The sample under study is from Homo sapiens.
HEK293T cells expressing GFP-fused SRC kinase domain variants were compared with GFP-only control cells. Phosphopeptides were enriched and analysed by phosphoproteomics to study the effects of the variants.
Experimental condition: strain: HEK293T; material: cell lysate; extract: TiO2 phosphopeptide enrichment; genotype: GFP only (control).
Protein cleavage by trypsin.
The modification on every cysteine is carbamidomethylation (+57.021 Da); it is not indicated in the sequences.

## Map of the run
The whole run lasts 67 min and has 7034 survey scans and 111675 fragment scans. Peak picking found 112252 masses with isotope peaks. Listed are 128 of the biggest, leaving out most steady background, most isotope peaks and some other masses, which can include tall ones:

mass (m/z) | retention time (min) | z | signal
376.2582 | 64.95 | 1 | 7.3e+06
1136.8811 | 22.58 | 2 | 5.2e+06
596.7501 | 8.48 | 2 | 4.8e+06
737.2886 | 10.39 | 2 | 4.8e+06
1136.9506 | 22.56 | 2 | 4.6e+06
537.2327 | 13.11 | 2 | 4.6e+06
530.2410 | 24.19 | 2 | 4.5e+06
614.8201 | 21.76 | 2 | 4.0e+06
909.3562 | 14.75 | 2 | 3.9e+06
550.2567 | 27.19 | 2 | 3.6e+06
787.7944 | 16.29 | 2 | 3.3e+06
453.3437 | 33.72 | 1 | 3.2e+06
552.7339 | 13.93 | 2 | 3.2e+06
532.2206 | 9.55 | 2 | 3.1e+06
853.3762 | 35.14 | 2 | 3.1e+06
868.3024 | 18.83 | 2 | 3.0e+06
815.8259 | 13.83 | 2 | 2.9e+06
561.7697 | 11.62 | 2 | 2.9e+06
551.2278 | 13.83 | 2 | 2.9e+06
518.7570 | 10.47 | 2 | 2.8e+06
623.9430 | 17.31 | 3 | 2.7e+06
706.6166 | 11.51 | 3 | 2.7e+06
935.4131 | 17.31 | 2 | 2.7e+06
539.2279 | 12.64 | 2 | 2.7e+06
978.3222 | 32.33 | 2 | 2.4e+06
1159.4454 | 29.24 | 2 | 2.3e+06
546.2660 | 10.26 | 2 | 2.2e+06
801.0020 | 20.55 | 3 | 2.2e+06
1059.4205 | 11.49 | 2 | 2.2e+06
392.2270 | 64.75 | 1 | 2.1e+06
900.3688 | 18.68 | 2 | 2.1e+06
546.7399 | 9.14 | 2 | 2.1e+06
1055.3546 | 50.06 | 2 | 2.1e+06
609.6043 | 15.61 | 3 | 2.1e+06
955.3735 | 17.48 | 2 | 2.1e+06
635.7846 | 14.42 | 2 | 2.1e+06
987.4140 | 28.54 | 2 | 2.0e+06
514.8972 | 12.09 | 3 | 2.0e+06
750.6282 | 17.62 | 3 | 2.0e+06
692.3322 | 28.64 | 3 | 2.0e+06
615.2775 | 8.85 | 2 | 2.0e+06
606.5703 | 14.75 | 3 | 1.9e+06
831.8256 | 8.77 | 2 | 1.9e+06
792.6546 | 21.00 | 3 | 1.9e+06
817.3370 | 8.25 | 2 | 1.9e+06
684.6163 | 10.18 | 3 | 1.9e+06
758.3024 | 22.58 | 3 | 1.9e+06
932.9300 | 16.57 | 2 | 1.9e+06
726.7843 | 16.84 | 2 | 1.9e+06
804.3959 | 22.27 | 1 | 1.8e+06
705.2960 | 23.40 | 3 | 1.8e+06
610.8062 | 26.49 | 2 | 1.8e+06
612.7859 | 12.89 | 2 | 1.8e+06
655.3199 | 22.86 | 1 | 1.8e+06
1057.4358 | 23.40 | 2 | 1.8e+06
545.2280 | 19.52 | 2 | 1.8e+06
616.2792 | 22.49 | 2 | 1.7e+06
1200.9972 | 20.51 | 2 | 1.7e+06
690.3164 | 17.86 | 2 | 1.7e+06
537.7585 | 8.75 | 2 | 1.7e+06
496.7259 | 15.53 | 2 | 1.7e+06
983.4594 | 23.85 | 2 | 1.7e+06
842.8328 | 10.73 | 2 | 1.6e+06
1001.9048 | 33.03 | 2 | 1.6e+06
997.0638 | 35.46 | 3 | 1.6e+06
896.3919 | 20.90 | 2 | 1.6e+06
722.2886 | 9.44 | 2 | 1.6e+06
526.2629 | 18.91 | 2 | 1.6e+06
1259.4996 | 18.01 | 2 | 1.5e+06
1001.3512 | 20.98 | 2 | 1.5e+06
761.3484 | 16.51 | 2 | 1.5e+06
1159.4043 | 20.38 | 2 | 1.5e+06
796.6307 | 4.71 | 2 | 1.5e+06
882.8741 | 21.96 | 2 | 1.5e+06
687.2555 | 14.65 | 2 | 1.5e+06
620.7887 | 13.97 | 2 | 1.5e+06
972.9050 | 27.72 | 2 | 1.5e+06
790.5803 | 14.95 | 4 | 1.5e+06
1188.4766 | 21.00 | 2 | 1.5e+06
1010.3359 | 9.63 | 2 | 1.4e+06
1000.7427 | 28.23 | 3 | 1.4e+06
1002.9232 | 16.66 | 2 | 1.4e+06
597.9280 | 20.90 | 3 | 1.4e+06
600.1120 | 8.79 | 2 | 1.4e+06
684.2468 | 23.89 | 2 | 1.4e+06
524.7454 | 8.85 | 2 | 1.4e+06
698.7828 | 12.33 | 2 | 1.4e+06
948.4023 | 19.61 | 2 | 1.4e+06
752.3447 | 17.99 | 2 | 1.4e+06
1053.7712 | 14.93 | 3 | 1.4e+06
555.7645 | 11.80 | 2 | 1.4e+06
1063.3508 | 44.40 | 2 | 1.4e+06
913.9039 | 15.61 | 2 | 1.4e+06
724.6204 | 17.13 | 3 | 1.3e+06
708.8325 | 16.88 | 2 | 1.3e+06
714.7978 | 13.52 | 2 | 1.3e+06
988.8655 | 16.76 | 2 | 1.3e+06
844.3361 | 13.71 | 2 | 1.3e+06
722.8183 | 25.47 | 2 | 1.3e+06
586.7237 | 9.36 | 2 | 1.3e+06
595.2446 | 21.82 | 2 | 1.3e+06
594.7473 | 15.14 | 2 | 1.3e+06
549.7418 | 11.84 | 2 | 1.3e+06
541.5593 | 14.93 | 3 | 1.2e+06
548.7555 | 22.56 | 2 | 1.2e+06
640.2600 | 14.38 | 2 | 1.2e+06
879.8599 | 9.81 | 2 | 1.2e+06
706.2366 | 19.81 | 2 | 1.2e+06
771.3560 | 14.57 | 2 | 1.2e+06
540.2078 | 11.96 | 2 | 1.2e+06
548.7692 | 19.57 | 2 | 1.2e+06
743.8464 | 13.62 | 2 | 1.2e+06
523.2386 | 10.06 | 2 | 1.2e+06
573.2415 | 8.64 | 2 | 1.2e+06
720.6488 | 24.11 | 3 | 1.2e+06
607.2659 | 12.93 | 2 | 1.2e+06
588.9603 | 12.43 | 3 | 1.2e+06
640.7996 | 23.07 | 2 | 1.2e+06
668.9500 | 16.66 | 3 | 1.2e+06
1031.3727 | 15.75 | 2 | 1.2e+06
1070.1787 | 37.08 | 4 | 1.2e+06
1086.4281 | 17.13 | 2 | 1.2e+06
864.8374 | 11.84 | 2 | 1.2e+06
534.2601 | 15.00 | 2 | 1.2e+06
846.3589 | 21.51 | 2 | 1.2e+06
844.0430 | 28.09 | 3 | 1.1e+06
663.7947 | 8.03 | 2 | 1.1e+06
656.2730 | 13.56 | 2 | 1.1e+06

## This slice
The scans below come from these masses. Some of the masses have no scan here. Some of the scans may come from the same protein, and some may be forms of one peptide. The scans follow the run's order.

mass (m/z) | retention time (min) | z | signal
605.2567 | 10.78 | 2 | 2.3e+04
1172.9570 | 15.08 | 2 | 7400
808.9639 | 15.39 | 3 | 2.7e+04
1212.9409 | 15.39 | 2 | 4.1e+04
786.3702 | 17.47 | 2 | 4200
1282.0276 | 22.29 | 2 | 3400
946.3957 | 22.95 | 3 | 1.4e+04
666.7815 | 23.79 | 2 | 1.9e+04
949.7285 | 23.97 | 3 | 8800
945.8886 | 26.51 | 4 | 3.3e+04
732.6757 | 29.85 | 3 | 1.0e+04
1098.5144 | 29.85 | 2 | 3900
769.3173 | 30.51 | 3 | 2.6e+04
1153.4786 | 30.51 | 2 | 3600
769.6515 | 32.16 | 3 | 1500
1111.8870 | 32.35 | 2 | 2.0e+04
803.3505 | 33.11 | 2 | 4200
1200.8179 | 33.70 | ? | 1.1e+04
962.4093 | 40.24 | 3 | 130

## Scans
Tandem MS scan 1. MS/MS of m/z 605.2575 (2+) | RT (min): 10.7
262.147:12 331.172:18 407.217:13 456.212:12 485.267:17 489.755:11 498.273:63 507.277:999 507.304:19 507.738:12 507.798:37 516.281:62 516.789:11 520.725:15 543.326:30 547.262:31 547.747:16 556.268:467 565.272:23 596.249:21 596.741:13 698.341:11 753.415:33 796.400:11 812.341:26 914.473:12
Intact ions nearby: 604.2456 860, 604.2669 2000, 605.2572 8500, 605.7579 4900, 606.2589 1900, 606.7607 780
ID: VTVSRAS(ph)S(ph)SR
Estimated probability: 60%
Runners-up: VTVSRAS(ph)SS(ph)R 25%; VTVS(ph)RASS(ph)SR 5%
Too few site-determining ions to place the modification firmly.
Fragment annotation (top candidate): y2 (262.147); b5 (543.326); y3-H3PO4 (331.172); y7-H3PO4 (812.341); y8-H3PO4++ (456.212); p-H3PO4++ (556.268); p-H2O++ (596.249); p-NH3++ (596.741)

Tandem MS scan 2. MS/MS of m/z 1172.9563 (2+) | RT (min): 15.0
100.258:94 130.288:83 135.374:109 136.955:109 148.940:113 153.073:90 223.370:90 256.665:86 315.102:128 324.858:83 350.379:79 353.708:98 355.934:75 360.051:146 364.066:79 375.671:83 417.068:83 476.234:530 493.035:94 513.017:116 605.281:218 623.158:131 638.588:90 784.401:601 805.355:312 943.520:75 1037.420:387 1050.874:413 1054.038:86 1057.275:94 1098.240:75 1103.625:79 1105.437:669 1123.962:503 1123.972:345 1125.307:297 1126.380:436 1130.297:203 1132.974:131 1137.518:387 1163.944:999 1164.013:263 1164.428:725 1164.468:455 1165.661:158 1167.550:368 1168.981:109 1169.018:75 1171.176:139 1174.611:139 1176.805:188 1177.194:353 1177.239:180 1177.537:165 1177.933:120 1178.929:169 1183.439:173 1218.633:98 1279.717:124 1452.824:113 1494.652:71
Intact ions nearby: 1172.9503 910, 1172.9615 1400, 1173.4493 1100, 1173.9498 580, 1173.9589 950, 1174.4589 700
ID: EREAANEAGDS(ph)SQDEAEDDVK
Estimated probability: 40%
Runners-up: EREAANEAGDSS(ph)QDEAEDDVK 20%
Too few site-determining ions to place the modification firmly.
Fragment annotation (top candidate): y4 (476.234); y5 (605.281); y7 (805.355); p-H3PO4++ (1123.972); p-H2O++ (1163.944); p-NH3++ (1164.428)

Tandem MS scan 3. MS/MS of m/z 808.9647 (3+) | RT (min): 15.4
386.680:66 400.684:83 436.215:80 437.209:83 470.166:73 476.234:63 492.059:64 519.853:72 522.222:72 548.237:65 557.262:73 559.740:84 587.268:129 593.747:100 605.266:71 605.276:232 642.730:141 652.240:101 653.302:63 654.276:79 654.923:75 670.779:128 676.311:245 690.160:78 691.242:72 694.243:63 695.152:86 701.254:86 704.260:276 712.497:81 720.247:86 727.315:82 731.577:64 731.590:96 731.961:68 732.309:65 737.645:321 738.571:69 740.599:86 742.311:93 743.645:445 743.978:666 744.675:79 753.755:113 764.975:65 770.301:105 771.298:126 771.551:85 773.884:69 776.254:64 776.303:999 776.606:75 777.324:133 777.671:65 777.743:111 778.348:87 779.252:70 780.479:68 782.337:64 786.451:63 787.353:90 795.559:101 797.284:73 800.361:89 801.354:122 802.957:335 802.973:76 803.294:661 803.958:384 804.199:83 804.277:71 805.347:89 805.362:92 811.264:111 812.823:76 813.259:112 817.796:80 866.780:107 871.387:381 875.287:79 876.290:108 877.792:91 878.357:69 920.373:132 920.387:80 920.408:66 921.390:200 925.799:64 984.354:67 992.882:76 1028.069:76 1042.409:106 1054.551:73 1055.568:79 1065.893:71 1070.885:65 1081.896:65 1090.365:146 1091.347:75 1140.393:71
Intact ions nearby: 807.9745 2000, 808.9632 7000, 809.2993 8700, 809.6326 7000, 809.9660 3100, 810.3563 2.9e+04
ID: EREAANEAGDS(ph)S(ph)QDEAEDDVK
Estimated probability: 99%
Fragment annotation: y4 (476.234); y5 (605.276); y6 (676.311); y7 (805.362); y8 (920.387); y13++ (777.743); y14++ (813.259); y15++ (877.792); b5 (557.262); b7 (800.361); b7++ (400.684); b8 (871.387); b10++ (522.222); b15++ (875.287); b19++ (1090.365); y5-H2O (587.268); y7-H2O (787.353); y11-H3PO4++ (642.730); y16-H2O++ (925.799); b6-H2O (653.302); b6-NH3 (654.276); b7-H2O (782.337); b13-H3PO4++ (704.260); b15-NH3++ (866.780); p-H3PO4+++ (776.303); p-H2O+++ (802.957); p-NH3+++ (803.294)

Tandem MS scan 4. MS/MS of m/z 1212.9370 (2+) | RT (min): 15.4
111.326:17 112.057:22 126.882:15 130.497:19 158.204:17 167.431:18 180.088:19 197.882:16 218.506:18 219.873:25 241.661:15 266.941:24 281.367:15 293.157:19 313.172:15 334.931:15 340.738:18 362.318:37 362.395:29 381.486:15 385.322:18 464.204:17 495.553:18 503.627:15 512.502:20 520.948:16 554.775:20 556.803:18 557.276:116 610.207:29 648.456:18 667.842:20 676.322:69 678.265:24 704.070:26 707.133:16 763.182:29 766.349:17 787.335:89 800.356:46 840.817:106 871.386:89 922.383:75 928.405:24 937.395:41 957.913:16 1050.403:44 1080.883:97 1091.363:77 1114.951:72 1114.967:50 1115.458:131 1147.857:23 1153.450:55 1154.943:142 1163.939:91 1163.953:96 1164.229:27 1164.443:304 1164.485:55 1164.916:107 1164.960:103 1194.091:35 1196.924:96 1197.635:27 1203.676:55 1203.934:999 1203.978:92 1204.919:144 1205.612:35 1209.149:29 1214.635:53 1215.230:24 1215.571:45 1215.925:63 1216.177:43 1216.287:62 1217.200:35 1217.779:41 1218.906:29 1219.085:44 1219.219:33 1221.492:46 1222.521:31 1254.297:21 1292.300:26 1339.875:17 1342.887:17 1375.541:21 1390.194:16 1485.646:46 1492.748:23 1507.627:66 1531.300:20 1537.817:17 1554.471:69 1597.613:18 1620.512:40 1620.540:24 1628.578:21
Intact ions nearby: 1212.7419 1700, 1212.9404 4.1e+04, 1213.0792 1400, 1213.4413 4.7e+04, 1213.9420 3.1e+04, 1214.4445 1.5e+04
The same neutral mass as scan 3, in a different charge state and at about the same time. Shared peaks include scan 3's b5, b7, b8 and y6.
ID: EREAANEAGDS(ph)S(ph)QDEAEDDVK
Estimated probability: 90%
Fragment annotation: y6 (676.322); y13 (1554.471); b5 (557.276); b7 (800.356); b8 (871.386); b9 (928.405); b14 (1620.512); y7-H2O (787.335); p-H3PO4++ (1163.953); p-H2O++ (1203.934)

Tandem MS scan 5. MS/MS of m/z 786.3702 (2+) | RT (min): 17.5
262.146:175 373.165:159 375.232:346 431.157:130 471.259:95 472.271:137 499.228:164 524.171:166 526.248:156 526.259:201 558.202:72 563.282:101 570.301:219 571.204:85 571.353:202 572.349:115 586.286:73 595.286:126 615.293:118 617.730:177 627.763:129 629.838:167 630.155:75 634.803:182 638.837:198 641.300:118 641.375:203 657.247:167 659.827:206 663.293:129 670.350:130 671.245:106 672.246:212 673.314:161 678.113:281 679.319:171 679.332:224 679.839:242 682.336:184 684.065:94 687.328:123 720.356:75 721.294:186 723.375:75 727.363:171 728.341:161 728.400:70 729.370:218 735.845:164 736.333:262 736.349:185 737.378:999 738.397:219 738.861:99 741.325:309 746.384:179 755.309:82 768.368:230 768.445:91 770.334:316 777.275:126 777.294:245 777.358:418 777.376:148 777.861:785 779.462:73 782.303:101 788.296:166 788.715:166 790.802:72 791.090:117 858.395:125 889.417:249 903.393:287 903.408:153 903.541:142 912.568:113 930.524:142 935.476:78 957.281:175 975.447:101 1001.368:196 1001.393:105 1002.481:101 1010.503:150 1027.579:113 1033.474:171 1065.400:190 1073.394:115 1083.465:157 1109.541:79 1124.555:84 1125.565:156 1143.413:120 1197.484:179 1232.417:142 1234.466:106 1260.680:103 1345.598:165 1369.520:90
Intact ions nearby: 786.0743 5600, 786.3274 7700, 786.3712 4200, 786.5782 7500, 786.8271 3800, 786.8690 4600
ID: TNTMNGSKS(ph)PVISR
Estimated probability: 75%
Runners-up: TNTMNGS(ph)KSPVISR 15%
Too few site-determining ions to place the modification firmly.
Fragment annotation (top candidate): y2 (262.146); y3 (375.232); y5 (571.353); y9 (1010.503); y10 (1124.555); y13++ (735.845); b9 (1001.368); b11 (1197.484); y6-H2O (720.356); y8-H2O (935.476); y12-H3PO4++ (629.838); b4-NH3 (431.157); b9-H3PO4 (903.393); p-H3PO4++ (737.378); p-H2O++ (777.358); p-NH3++ (777.861); y13++ iso1 (736.349)

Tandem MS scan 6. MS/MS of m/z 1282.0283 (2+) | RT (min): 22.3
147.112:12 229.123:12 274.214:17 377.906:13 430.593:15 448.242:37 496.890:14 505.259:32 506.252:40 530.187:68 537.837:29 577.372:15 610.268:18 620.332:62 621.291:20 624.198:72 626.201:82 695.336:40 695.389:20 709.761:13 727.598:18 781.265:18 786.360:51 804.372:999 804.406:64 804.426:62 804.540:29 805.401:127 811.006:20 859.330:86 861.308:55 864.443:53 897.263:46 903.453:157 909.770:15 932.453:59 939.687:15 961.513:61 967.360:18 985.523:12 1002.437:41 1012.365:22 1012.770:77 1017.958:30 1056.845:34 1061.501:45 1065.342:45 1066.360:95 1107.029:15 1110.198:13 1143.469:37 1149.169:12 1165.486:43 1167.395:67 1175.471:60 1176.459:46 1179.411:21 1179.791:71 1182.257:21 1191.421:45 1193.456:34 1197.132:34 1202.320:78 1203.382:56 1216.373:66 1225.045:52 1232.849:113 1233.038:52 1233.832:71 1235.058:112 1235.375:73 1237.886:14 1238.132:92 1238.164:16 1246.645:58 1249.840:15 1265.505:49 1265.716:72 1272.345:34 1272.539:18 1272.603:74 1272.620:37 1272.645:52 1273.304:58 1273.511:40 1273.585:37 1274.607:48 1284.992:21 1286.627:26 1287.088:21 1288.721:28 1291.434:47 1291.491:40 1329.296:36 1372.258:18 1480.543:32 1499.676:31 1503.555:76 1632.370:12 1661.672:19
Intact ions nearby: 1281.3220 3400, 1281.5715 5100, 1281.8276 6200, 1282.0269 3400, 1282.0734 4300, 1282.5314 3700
ID: (pyro)-QENSSNSS(ph)PAPEPNSAVPSDGTEAK
Estimated probability: 70%
Runners-up: (pyro)-QENSSNS(ph)SPAPEPNSAVPSDGTEAK 15%
Too few site-determining ions to place the modification firmly.
Fragment annotation (top candidate): y1 (147.112); y4 (448.242); y5 (505.259); y8 (804.372); y9 (903.453); y11 (1061.501); y13 (1272.603); b8 (897.263); b10 (1065.342); b12 (1291.434); y8-H2O (786.360); b6-NH3 (626.201); b10-H3PO4 (967.360); b12-H3PO4 (1193.456); b17-H3PO4 (1661.672); p-H3PO4++ (1233.038); p-NH3++ (1273.511)

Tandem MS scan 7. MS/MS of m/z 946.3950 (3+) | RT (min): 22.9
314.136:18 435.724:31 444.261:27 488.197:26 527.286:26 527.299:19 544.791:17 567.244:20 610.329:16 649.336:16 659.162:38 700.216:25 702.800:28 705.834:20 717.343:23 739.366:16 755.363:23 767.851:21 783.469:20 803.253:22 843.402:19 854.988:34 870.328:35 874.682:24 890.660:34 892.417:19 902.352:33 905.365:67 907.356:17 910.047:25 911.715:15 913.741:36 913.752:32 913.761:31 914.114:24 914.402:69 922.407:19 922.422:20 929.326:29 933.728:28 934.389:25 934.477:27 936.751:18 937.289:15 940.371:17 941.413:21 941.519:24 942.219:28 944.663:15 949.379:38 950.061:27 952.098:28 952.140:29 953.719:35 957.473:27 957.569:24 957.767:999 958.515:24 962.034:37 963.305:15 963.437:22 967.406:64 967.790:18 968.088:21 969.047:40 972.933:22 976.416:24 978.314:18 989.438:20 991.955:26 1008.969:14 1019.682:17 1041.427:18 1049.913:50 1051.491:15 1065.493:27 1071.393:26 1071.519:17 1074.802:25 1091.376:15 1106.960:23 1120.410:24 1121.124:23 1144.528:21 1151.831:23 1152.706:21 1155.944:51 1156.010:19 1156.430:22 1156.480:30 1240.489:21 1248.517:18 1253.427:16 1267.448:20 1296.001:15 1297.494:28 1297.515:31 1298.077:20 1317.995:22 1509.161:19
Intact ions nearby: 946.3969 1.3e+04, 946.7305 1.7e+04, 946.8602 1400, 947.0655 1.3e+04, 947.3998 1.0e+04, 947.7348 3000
ID: DKEDSDELEEGRGGVS(ph)EGEPDPADPK
Estimated probability: 55%
Fragment annotation: y5 (527.286); y7 (739.366); b4 (488.197); b19++ (1049.913); b21++ (1155.944); b24++ (1297.515); b21-H3PO4++ (1106.960); b24-H3PO4++ (1248.517); p-H3PO4+++ (913.741)

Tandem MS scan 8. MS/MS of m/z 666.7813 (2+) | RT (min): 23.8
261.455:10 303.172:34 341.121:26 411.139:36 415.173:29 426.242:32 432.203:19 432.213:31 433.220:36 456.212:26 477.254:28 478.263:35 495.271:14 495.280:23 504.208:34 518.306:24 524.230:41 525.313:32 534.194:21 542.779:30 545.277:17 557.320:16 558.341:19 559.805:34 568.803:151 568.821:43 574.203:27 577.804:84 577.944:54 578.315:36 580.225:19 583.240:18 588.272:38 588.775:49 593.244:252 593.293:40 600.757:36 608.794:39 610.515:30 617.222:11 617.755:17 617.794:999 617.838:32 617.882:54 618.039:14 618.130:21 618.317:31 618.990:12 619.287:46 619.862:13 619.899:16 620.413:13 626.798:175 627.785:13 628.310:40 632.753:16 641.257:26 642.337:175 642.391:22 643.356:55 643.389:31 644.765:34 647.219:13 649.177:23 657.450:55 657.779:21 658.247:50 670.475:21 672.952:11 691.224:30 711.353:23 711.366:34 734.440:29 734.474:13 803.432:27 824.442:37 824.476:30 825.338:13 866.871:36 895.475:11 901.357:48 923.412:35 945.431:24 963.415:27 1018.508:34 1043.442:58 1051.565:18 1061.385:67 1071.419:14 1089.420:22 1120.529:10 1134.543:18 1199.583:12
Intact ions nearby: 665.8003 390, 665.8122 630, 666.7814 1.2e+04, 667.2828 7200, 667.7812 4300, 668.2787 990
ID: SRS(ph)LS(ph)PICPR
Estimated probability: 85%
Runners-up: S(ph)RSLS(ph)PICPR 10%
Too few site-determining ions to place the modification firmly.
Fragment annotation (top candidate): y3 (432.203); y4 (545.277); y5 (642.337); y8 (1089.420); b3 (411.139); b4 (524.230); b5 (691.224); b7 (901.357); b8 (1061.385); y3-NH3 (415.173); y6-H3PO4 (711.366); y7-H3PO4 (824.442); y8-H2O (1071.419); b4-H3PO4 (426.242); b5-H3PO4 (593.244); b8-H3PO4 (963.415); p-H3PO4++ (617.794); p-H2O++ (657.779)

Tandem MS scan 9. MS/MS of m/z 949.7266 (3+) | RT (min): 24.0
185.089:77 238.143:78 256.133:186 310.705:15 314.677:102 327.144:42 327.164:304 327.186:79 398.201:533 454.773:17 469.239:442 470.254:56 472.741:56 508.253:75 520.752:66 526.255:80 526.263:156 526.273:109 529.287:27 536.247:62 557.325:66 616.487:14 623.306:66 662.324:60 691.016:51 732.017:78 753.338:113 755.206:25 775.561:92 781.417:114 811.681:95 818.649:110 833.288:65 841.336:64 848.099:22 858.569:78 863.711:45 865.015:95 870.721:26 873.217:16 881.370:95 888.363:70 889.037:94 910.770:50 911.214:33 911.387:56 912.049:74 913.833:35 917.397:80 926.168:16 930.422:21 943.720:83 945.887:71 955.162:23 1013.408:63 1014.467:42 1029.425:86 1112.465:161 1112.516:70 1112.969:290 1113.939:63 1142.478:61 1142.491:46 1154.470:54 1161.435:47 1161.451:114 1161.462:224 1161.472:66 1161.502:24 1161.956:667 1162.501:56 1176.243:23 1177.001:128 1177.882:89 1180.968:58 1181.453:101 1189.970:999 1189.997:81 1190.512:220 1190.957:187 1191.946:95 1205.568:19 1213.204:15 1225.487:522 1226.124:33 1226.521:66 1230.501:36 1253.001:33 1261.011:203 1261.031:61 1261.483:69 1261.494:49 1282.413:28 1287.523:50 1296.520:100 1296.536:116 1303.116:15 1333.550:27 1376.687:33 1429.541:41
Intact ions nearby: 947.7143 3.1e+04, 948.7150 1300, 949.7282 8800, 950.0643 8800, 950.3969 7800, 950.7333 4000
ID: (ac)-AAAAAAGPS(ph)PGSGPGDS(ph)PEGPEGEAPERR
Estimated probability: 45%
Runners-up: (ac)-AAAAAAGPS(ph)PGS(ph)GPGDSPEGPEGEAPERR 45%
Too few site-determining ions to place the modification firmly.
Fragment annotation (top candidate): y4 (557.325); y5++ (314.677); y9++ (520.752); y12++ (662.324); y20++ (1029.425); y22++ (1161.462); y23++ (1189.970); y24++ (1225.487); y25++ (1261.011); y26++ (1296.520); y27+++ (888.363); b2 (185.089); b3 (256.133); b4 (327.164); b5 (398.201); b6 (469.239); b7 (526.263); b8 (623.306); y22-H3PO4++ (1112.465); y23-H2O++ (1180.968); y23-NH3++ (1181.453); y26-H2O++ (1287.523); b7-H2O (508.253); b12-H2O (1013.408); p-H2O+++ (943.720); y22-H3PO4++ iso1 (1112.969)

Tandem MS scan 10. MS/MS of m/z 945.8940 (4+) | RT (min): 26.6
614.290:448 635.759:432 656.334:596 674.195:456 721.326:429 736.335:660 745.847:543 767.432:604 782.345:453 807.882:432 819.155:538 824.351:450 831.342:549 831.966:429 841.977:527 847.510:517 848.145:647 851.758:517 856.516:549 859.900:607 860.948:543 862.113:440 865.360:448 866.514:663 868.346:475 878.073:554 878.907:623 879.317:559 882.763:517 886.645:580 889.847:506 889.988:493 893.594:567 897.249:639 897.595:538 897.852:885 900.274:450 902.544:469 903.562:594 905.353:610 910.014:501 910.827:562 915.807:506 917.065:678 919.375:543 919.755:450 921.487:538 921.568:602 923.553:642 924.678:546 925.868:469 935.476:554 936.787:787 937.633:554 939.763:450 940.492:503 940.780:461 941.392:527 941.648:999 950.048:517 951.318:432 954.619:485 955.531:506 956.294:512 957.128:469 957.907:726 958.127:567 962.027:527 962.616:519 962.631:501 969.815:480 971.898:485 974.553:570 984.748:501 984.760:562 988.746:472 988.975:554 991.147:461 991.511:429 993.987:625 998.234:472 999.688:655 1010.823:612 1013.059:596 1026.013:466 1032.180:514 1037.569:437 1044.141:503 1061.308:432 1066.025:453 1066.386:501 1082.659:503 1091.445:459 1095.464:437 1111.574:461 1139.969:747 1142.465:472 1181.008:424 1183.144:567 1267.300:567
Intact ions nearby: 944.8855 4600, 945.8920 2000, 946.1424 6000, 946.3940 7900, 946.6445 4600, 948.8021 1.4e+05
ID: LPLPDDREDGELEEGELEDDGAEET(ph)QDTSGGPER at M+1
Estimated probability: 25%
Runners-up: IKEEPVS(ph)EEGEEDEEQEAEEEPMDTSPSGLHSK 20%; IKEEPVSEEGEEDEEQEAEEEPMDTS(ph)PSGLHSK 10%
Fragment annotation (top candidate): p-NH3++++ (941.392); p-NH3++++ iso1 (941.648)

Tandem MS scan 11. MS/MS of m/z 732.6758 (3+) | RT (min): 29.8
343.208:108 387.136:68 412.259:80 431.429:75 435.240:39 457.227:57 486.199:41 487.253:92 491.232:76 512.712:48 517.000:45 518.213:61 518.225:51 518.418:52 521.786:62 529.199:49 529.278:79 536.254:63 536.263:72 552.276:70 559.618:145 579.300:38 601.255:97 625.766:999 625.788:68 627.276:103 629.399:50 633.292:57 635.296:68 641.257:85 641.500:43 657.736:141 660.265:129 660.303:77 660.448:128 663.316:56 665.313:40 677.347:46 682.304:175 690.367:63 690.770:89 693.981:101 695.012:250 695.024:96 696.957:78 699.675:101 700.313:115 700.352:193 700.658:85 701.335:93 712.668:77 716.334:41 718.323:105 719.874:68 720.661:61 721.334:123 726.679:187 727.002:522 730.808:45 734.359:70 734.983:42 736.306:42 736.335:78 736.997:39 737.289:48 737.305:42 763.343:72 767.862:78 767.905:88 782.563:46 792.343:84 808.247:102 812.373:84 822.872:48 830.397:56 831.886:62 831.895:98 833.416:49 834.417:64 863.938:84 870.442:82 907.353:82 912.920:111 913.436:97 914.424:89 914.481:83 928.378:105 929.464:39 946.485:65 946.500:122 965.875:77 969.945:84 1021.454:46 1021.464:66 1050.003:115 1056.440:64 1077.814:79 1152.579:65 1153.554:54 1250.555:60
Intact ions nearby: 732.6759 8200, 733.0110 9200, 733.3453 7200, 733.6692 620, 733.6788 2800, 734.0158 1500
ID: VGTNYQAVIPECKPES(ph)PAR
Estimated probability: 99%
Fragment annotation: y3 (343.208); y6 (736.306); y8++ (512.712); y10++ (625.766); y11++ (682.304); y15++ (912.920); y16++ (969.945); b6 (663.316); b8 (833.416); b9 (946.500); y14-NH3++ (822.872); y15-H3PO4++ (863.938); b5-NH3 (518.225); b7-H2O (716.334); b9-NH3 (929.464); p-H2O+++ (726.679); p-NH3+++ (727.002); internal-PEC (387.136)

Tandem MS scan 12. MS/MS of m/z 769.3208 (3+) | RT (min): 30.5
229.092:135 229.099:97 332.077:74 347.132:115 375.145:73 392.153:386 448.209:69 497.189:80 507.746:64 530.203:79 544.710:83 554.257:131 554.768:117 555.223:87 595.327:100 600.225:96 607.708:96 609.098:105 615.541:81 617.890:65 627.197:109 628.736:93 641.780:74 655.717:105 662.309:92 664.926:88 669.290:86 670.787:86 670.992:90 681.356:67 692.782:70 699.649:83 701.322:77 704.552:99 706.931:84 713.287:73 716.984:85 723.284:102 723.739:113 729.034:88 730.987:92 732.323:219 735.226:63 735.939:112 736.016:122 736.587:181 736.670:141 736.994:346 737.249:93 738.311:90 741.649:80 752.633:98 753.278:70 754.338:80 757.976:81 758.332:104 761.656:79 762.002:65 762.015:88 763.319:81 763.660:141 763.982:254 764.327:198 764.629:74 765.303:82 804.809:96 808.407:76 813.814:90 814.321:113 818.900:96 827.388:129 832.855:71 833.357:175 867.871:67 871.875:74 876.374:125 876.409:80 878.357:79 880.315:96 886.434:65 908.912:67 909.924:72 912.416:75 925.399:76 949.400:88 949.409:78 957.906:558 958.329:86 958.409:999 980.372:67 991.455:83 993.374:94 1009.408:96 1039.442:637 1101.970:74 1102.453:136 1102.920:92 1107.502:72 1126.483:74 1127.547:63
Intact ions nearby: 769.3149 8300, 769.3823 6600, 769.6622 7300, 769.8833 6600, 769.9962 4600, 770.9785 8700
ID: NNYYSSRFS(ph)PDSQYIDNR
Estimated probability: 85%
Runners-up: NNYYSS(ph)RFSPDSQYIDNR 10%
Too few site-determining ions to place the modification firmly.
Fragment annotation (top candidate): y6 (808.407); y7++ (448.209); y9 (1107.502); y9++ (554.257); y13++ (832.855); y14++ (876.374); y15++ (957.906); y16++ (1039.442); b2 (229.092); b3 (392.153); b4 (555.223); b9++ (600.225); b13++ (813.814); b16++ (1009.408); y11-H3PO4++ (662.309); y14-H3PO4++ (827.388); y14-NH3++ (867.871); y15-H3PO4++ (908.912); y15-NH3++ (949.400); b13-H2O++ (804.809); p-H3PO4+++ (736.670); p-H2O+++ (763.319); p-NH3+++ (763.660); b13++ iso1 (814.321); y15++ iso1 (958.409)

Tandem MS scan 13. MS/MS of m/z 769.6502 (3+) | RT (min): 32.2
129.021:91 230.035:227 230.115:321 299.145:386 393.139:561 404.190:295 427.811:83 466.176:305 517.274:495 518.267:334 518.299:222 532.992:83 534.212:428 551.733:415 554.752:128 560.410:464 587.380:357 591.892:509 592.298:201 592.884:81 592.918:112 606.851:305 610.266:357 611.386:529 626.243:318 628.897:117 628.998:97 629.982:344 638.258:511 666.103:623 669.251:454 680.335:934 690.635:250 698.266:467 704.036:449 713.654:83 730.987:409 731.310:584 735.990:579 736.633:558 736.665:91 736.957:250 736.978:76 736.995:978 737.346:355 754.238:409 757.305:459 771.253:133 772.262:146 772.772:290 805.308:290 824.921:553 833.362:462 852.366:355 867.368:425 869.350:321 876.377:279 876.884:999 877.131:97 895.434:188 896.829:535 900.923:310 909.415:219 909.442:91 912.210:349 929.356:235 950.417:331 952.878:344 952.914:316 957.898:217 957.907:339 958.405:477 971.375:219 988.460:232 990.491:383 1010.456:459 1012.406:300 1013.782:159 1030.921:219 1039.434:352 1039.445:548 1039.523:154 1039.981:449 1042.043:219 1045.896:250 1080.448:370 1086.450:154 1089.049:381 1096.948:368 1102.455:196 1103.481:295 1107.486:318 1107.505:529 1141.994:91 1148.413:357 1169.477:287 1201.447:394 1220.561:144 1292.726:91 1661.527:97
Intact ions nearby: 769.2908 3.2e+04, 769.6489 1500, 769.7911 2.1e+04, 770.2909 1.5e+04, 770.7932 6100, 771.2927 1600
Against scan 12, this peptide measures about 0.99 Da heavier. The peaks in common include scan 12's y9, y14++, y15++ and y16++. Shifted by that mass: scan 12's b3 to 393.139.
ID: NN(deam)YYS(ph)SRFSPDSQYIDNR
Estimated probability: 55%
Runners-up: N(deam)NYYS(ph)SRFSPDSQYIDNR 25%
Fragment annotation (top candidate): y3 (404.190); y4 (517.274); y5 (680.335); y7 (895.434); y8 (1010.456); y9 (1107.505); y14++ (876.377); y15++ (957.907); y16++ (1039.434); y17++ (1096.948); b3 (393.139); y14-H2O++ (867.368); y16-NH3++ (1030.921); b9-H3PO4 (1102.455); b9-H3PO4++ (551.733); b13-H2O++ (805.308); p-H3PO4+++ (736.995); y15++ iso1 (958.405)

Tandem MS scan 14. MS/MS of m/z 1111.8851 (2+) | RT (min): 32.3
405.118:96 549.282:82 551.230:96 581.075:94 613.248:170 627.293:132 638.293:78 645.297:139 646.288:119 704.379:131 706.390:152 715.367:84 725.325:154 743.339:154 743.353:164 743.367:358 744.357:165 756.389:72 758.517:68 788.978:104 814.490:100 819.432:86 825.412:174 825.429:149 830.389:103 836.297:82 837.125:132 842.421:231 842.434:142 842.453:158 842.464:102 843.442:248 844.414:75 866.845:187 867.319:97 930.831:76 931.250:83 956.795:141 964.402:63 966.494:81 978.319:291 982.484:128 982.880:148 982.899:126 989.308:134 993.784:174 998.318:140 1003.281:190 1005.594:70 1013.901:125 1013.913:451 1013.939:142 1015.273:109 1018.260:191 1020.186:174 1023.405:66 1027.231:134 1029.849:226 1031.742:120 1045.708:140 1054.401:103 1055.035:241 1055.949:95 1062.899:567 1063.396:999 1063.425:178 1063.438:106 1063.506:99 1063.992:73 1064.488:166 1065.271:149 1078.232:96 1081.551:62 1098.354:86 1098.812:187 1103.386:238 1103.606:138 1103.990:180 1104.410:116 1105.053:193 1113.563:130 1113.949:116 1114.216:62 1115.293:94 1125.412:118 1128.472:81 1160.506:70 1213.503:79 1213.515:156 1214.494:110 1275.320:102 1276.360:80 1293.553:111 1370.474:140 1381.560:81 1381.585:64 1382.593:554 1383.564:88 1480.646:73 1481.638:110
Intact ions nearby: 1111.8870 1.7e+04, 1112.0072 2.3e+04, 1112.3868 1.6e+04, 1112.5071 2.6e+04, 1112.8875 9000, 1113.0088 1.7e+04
ID: YREVRDEDDDWS(ph)S(ph)DEF
Estimated probability: 35%
Runners-up: Y(ph)REVRDEDDDWSS(ph)DEF 15%; Y(ph)REVRDEDDDWS(ph)SDEF 10%
Too few site-determining ions to place the modification firmly.
Fragment annotation (top candidate): y9 (1275.320); b5 (704.379); b10 (1293.553); y7-H2O (1027.231); b9-H2O (1160.506); p-H3PO4++ (1062.899); p-NH3++ (1103.386); p-H3PO4++ iso1 (1063.396)

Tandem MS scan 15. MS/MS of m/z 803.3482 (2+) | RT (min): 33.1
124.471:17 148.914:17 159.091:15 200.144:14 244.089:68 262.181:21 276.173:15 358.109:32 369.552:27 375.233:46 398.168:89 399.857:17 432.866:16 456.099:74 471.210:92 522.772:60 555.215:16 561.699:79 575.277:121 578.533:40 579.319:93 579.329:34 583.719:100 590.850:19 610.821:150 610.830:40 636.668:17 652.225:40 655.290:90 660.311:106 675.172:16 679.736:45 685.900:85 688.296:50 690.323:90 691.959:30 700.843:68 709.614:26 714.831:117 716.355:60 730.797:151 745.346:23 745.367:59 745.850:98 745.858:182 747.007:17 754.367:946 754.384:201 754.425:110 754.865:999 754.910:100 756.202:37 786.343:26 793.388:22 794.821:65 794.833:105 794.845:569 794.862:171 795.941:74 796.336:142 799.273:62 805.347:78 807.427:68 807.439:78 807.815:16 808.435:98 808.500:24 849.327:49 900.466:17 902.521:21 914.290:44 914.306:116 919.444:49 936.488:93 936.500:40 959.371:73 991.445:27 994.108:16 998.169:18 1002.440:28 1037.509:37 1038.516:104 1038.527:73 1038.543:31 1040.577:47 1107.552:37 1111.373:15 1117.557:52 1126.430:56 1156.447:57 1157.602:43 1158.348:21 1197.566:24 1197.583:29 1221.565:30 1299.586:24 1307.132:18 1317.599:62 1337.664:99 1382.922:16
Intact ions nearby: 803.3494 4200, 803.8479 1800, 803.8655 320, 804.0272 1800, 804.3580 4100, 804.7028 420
ID: CQS(ph)LTEDLEFRK
Estimated probability: 85%
Fragment annotation: y4 (579.329); y6 (807.439); y7 (936.488); y8 (1037.509); y10 (1317.599); b3 (456.099); b6 (799.273); b7 (914.290); y7-NH3 (919.444); y10-H2O (1299.586); y11-NH3++ (714.831); b4-H3PO4 (471.210); b5-H2O (652.225); p-H3PO4++ (754.367); p-NH3++ (794.845); p-H3PO4++ iso1 (754.865)

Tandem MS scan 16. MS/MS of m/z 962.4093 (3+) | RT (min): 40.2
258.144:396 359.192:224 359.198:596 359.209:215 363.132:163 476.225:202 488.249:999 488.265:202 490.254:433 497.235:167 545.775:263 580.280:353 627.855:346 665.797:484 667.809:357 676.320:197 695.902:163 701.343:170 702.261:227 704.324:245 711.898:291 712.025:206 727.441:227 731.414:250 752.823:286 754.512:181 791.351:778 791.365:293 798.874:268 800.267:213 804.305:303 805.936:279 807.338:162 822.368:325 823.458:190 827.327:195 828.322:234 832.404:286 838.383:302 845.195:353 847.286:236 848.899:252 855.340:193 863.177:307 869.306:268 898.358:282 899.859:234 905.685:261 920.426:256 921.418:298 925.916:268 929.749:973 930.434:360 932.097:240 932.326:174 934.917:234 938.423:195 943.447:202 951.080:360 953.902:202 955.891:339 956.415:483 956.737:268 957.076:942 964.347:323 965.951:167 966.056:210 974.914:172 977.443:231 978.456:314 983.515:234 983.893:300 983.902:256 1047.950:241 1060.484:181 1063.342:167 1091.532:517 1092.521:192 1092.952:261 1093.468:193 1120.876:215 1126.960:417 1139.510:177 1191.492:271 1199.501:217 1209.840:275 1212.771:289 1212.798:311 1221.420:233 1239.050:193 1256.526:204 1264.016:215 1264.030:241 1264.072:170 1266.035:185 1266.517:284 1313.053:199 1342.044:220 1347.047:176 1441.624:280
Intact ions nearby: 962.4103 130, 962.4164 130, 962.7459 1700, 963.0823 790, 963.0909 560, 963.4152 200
ID: RSS(ph)DPALIGLS(ph)TSVSDSNFSSEEPSR
Estimated probability: 35%
Runners-up: RS(ph)SDPALIGLS(ph)TSVSDSNFSSEEPSR 25%; RSS(ph)DPALIGLSTSVS(ph)DSNFSSEEPSR 5%; RS(ph)SDPALIGLSTSVS(ph)DSNFSSEEPSR 5%
Too few site-determining ions to place the modification firmly.
Fragment annotation (top candidate): y3 (359.209); y4 (488.249); y6 (704.324); y7 (791.351); y8 (938.423); y10 (1139.510); y16++ (898.358); b7 (807.338); b8 (920.426); b9 (977.443); b10++ (545.775); b19++ (1047.950); b22++ (1199.501); b23++ (1264.016); y24-NH3++ (1313.053); b11-H3PO4++ (580.280); b25-H2O++ (1347.047); p-H3PO4+++ (929.749); p-H2O+++ (956.415); p-NH3+++ (956.737)

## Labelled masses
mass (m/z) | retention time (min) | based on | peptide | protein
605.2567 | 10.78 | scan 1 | VTVSRAS(ph)S(ph)SR (site uncertain) | LMNB1
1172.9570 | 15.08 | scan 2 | EREAANEAGDS(ph)SQDEAEDDVK (only a guess) | POLR3E, if the peptide is right
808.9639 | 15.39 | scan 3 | EREAANEAGDS(ph)S(ph)QDEAEDDVK | POLR3E
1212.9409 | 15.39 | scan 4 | EREAANEAGDS(ph)S(ph)QDEAEDDVK | POLR3E
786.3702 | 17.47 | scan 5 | TNTMNGSKS(ph)PVISR (site uncertain) | ENAH
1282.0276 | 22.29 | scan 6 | (pyro)-QENSSNSS(ph)PAPEPNSAVPSDGTEAK (site uncertain) | BCL7A
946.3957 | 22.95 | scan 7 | DKEDSDELEEGRGGVS(ph)EGEPDPADPK (uncertain) | RCOR2, if the peptide is right
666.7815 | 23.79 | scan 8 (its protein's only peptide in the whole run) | SRS(ph)LS(ph)PICPR (site uncertain) | SPATA18 (rests on one peptide)
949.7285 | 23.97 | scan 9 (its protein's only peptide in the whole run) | (ac)-AAAAAAGPS(ph)PGSGPGDS(ph)PEGPEGEAPERR (site uncertain) | VPS51 (rests on one peptide)
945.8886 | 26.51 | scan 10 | LPLPDDREDGELEEGELEDDGAEET(ph)QDTSGGPER at M+1 (only a guess) | -
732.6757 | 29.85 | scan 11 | VGTNYQAVIPECKPES(ph)PAR | RCOR2
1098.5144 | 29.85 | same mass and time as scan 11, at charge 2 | VGTNYQAVIPECKPES(ph)PAR | RCOR2
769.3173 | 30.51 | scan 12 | NNYYSSRFS(ph)PDSQYIDNR (site uncertain) | PARD3
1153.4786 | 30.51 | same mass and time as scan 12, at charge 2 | NNYYSSRFS(ph)PDSQYIDNR (site uncertain) | PARD3
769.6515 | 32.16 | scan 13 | NN(deam)YYS(ph)SRFSPDSQYIDNR (uncertain) | PARD3
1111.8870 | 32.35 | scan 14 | YREVRDEDDDWS(ph)S(ph)DEF (only a guess) | POLR2M, if the peptide is right
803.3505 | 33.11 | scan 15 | CQS(ph)LTEDLEFRK | LMNB1
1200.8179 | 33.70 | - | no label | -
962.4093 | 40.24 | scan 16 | RSS(ph)DPALIGLS(ph)TSVSDSNFSSEEPSR (only a guess) | PARD3, if the peptide is right

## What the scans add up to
- Scans 1 and 15: 2 peptides of Lamin-B1 (LMNB1, P20700). These scans cover residues 198-209 and 398-407 of its 586 residues.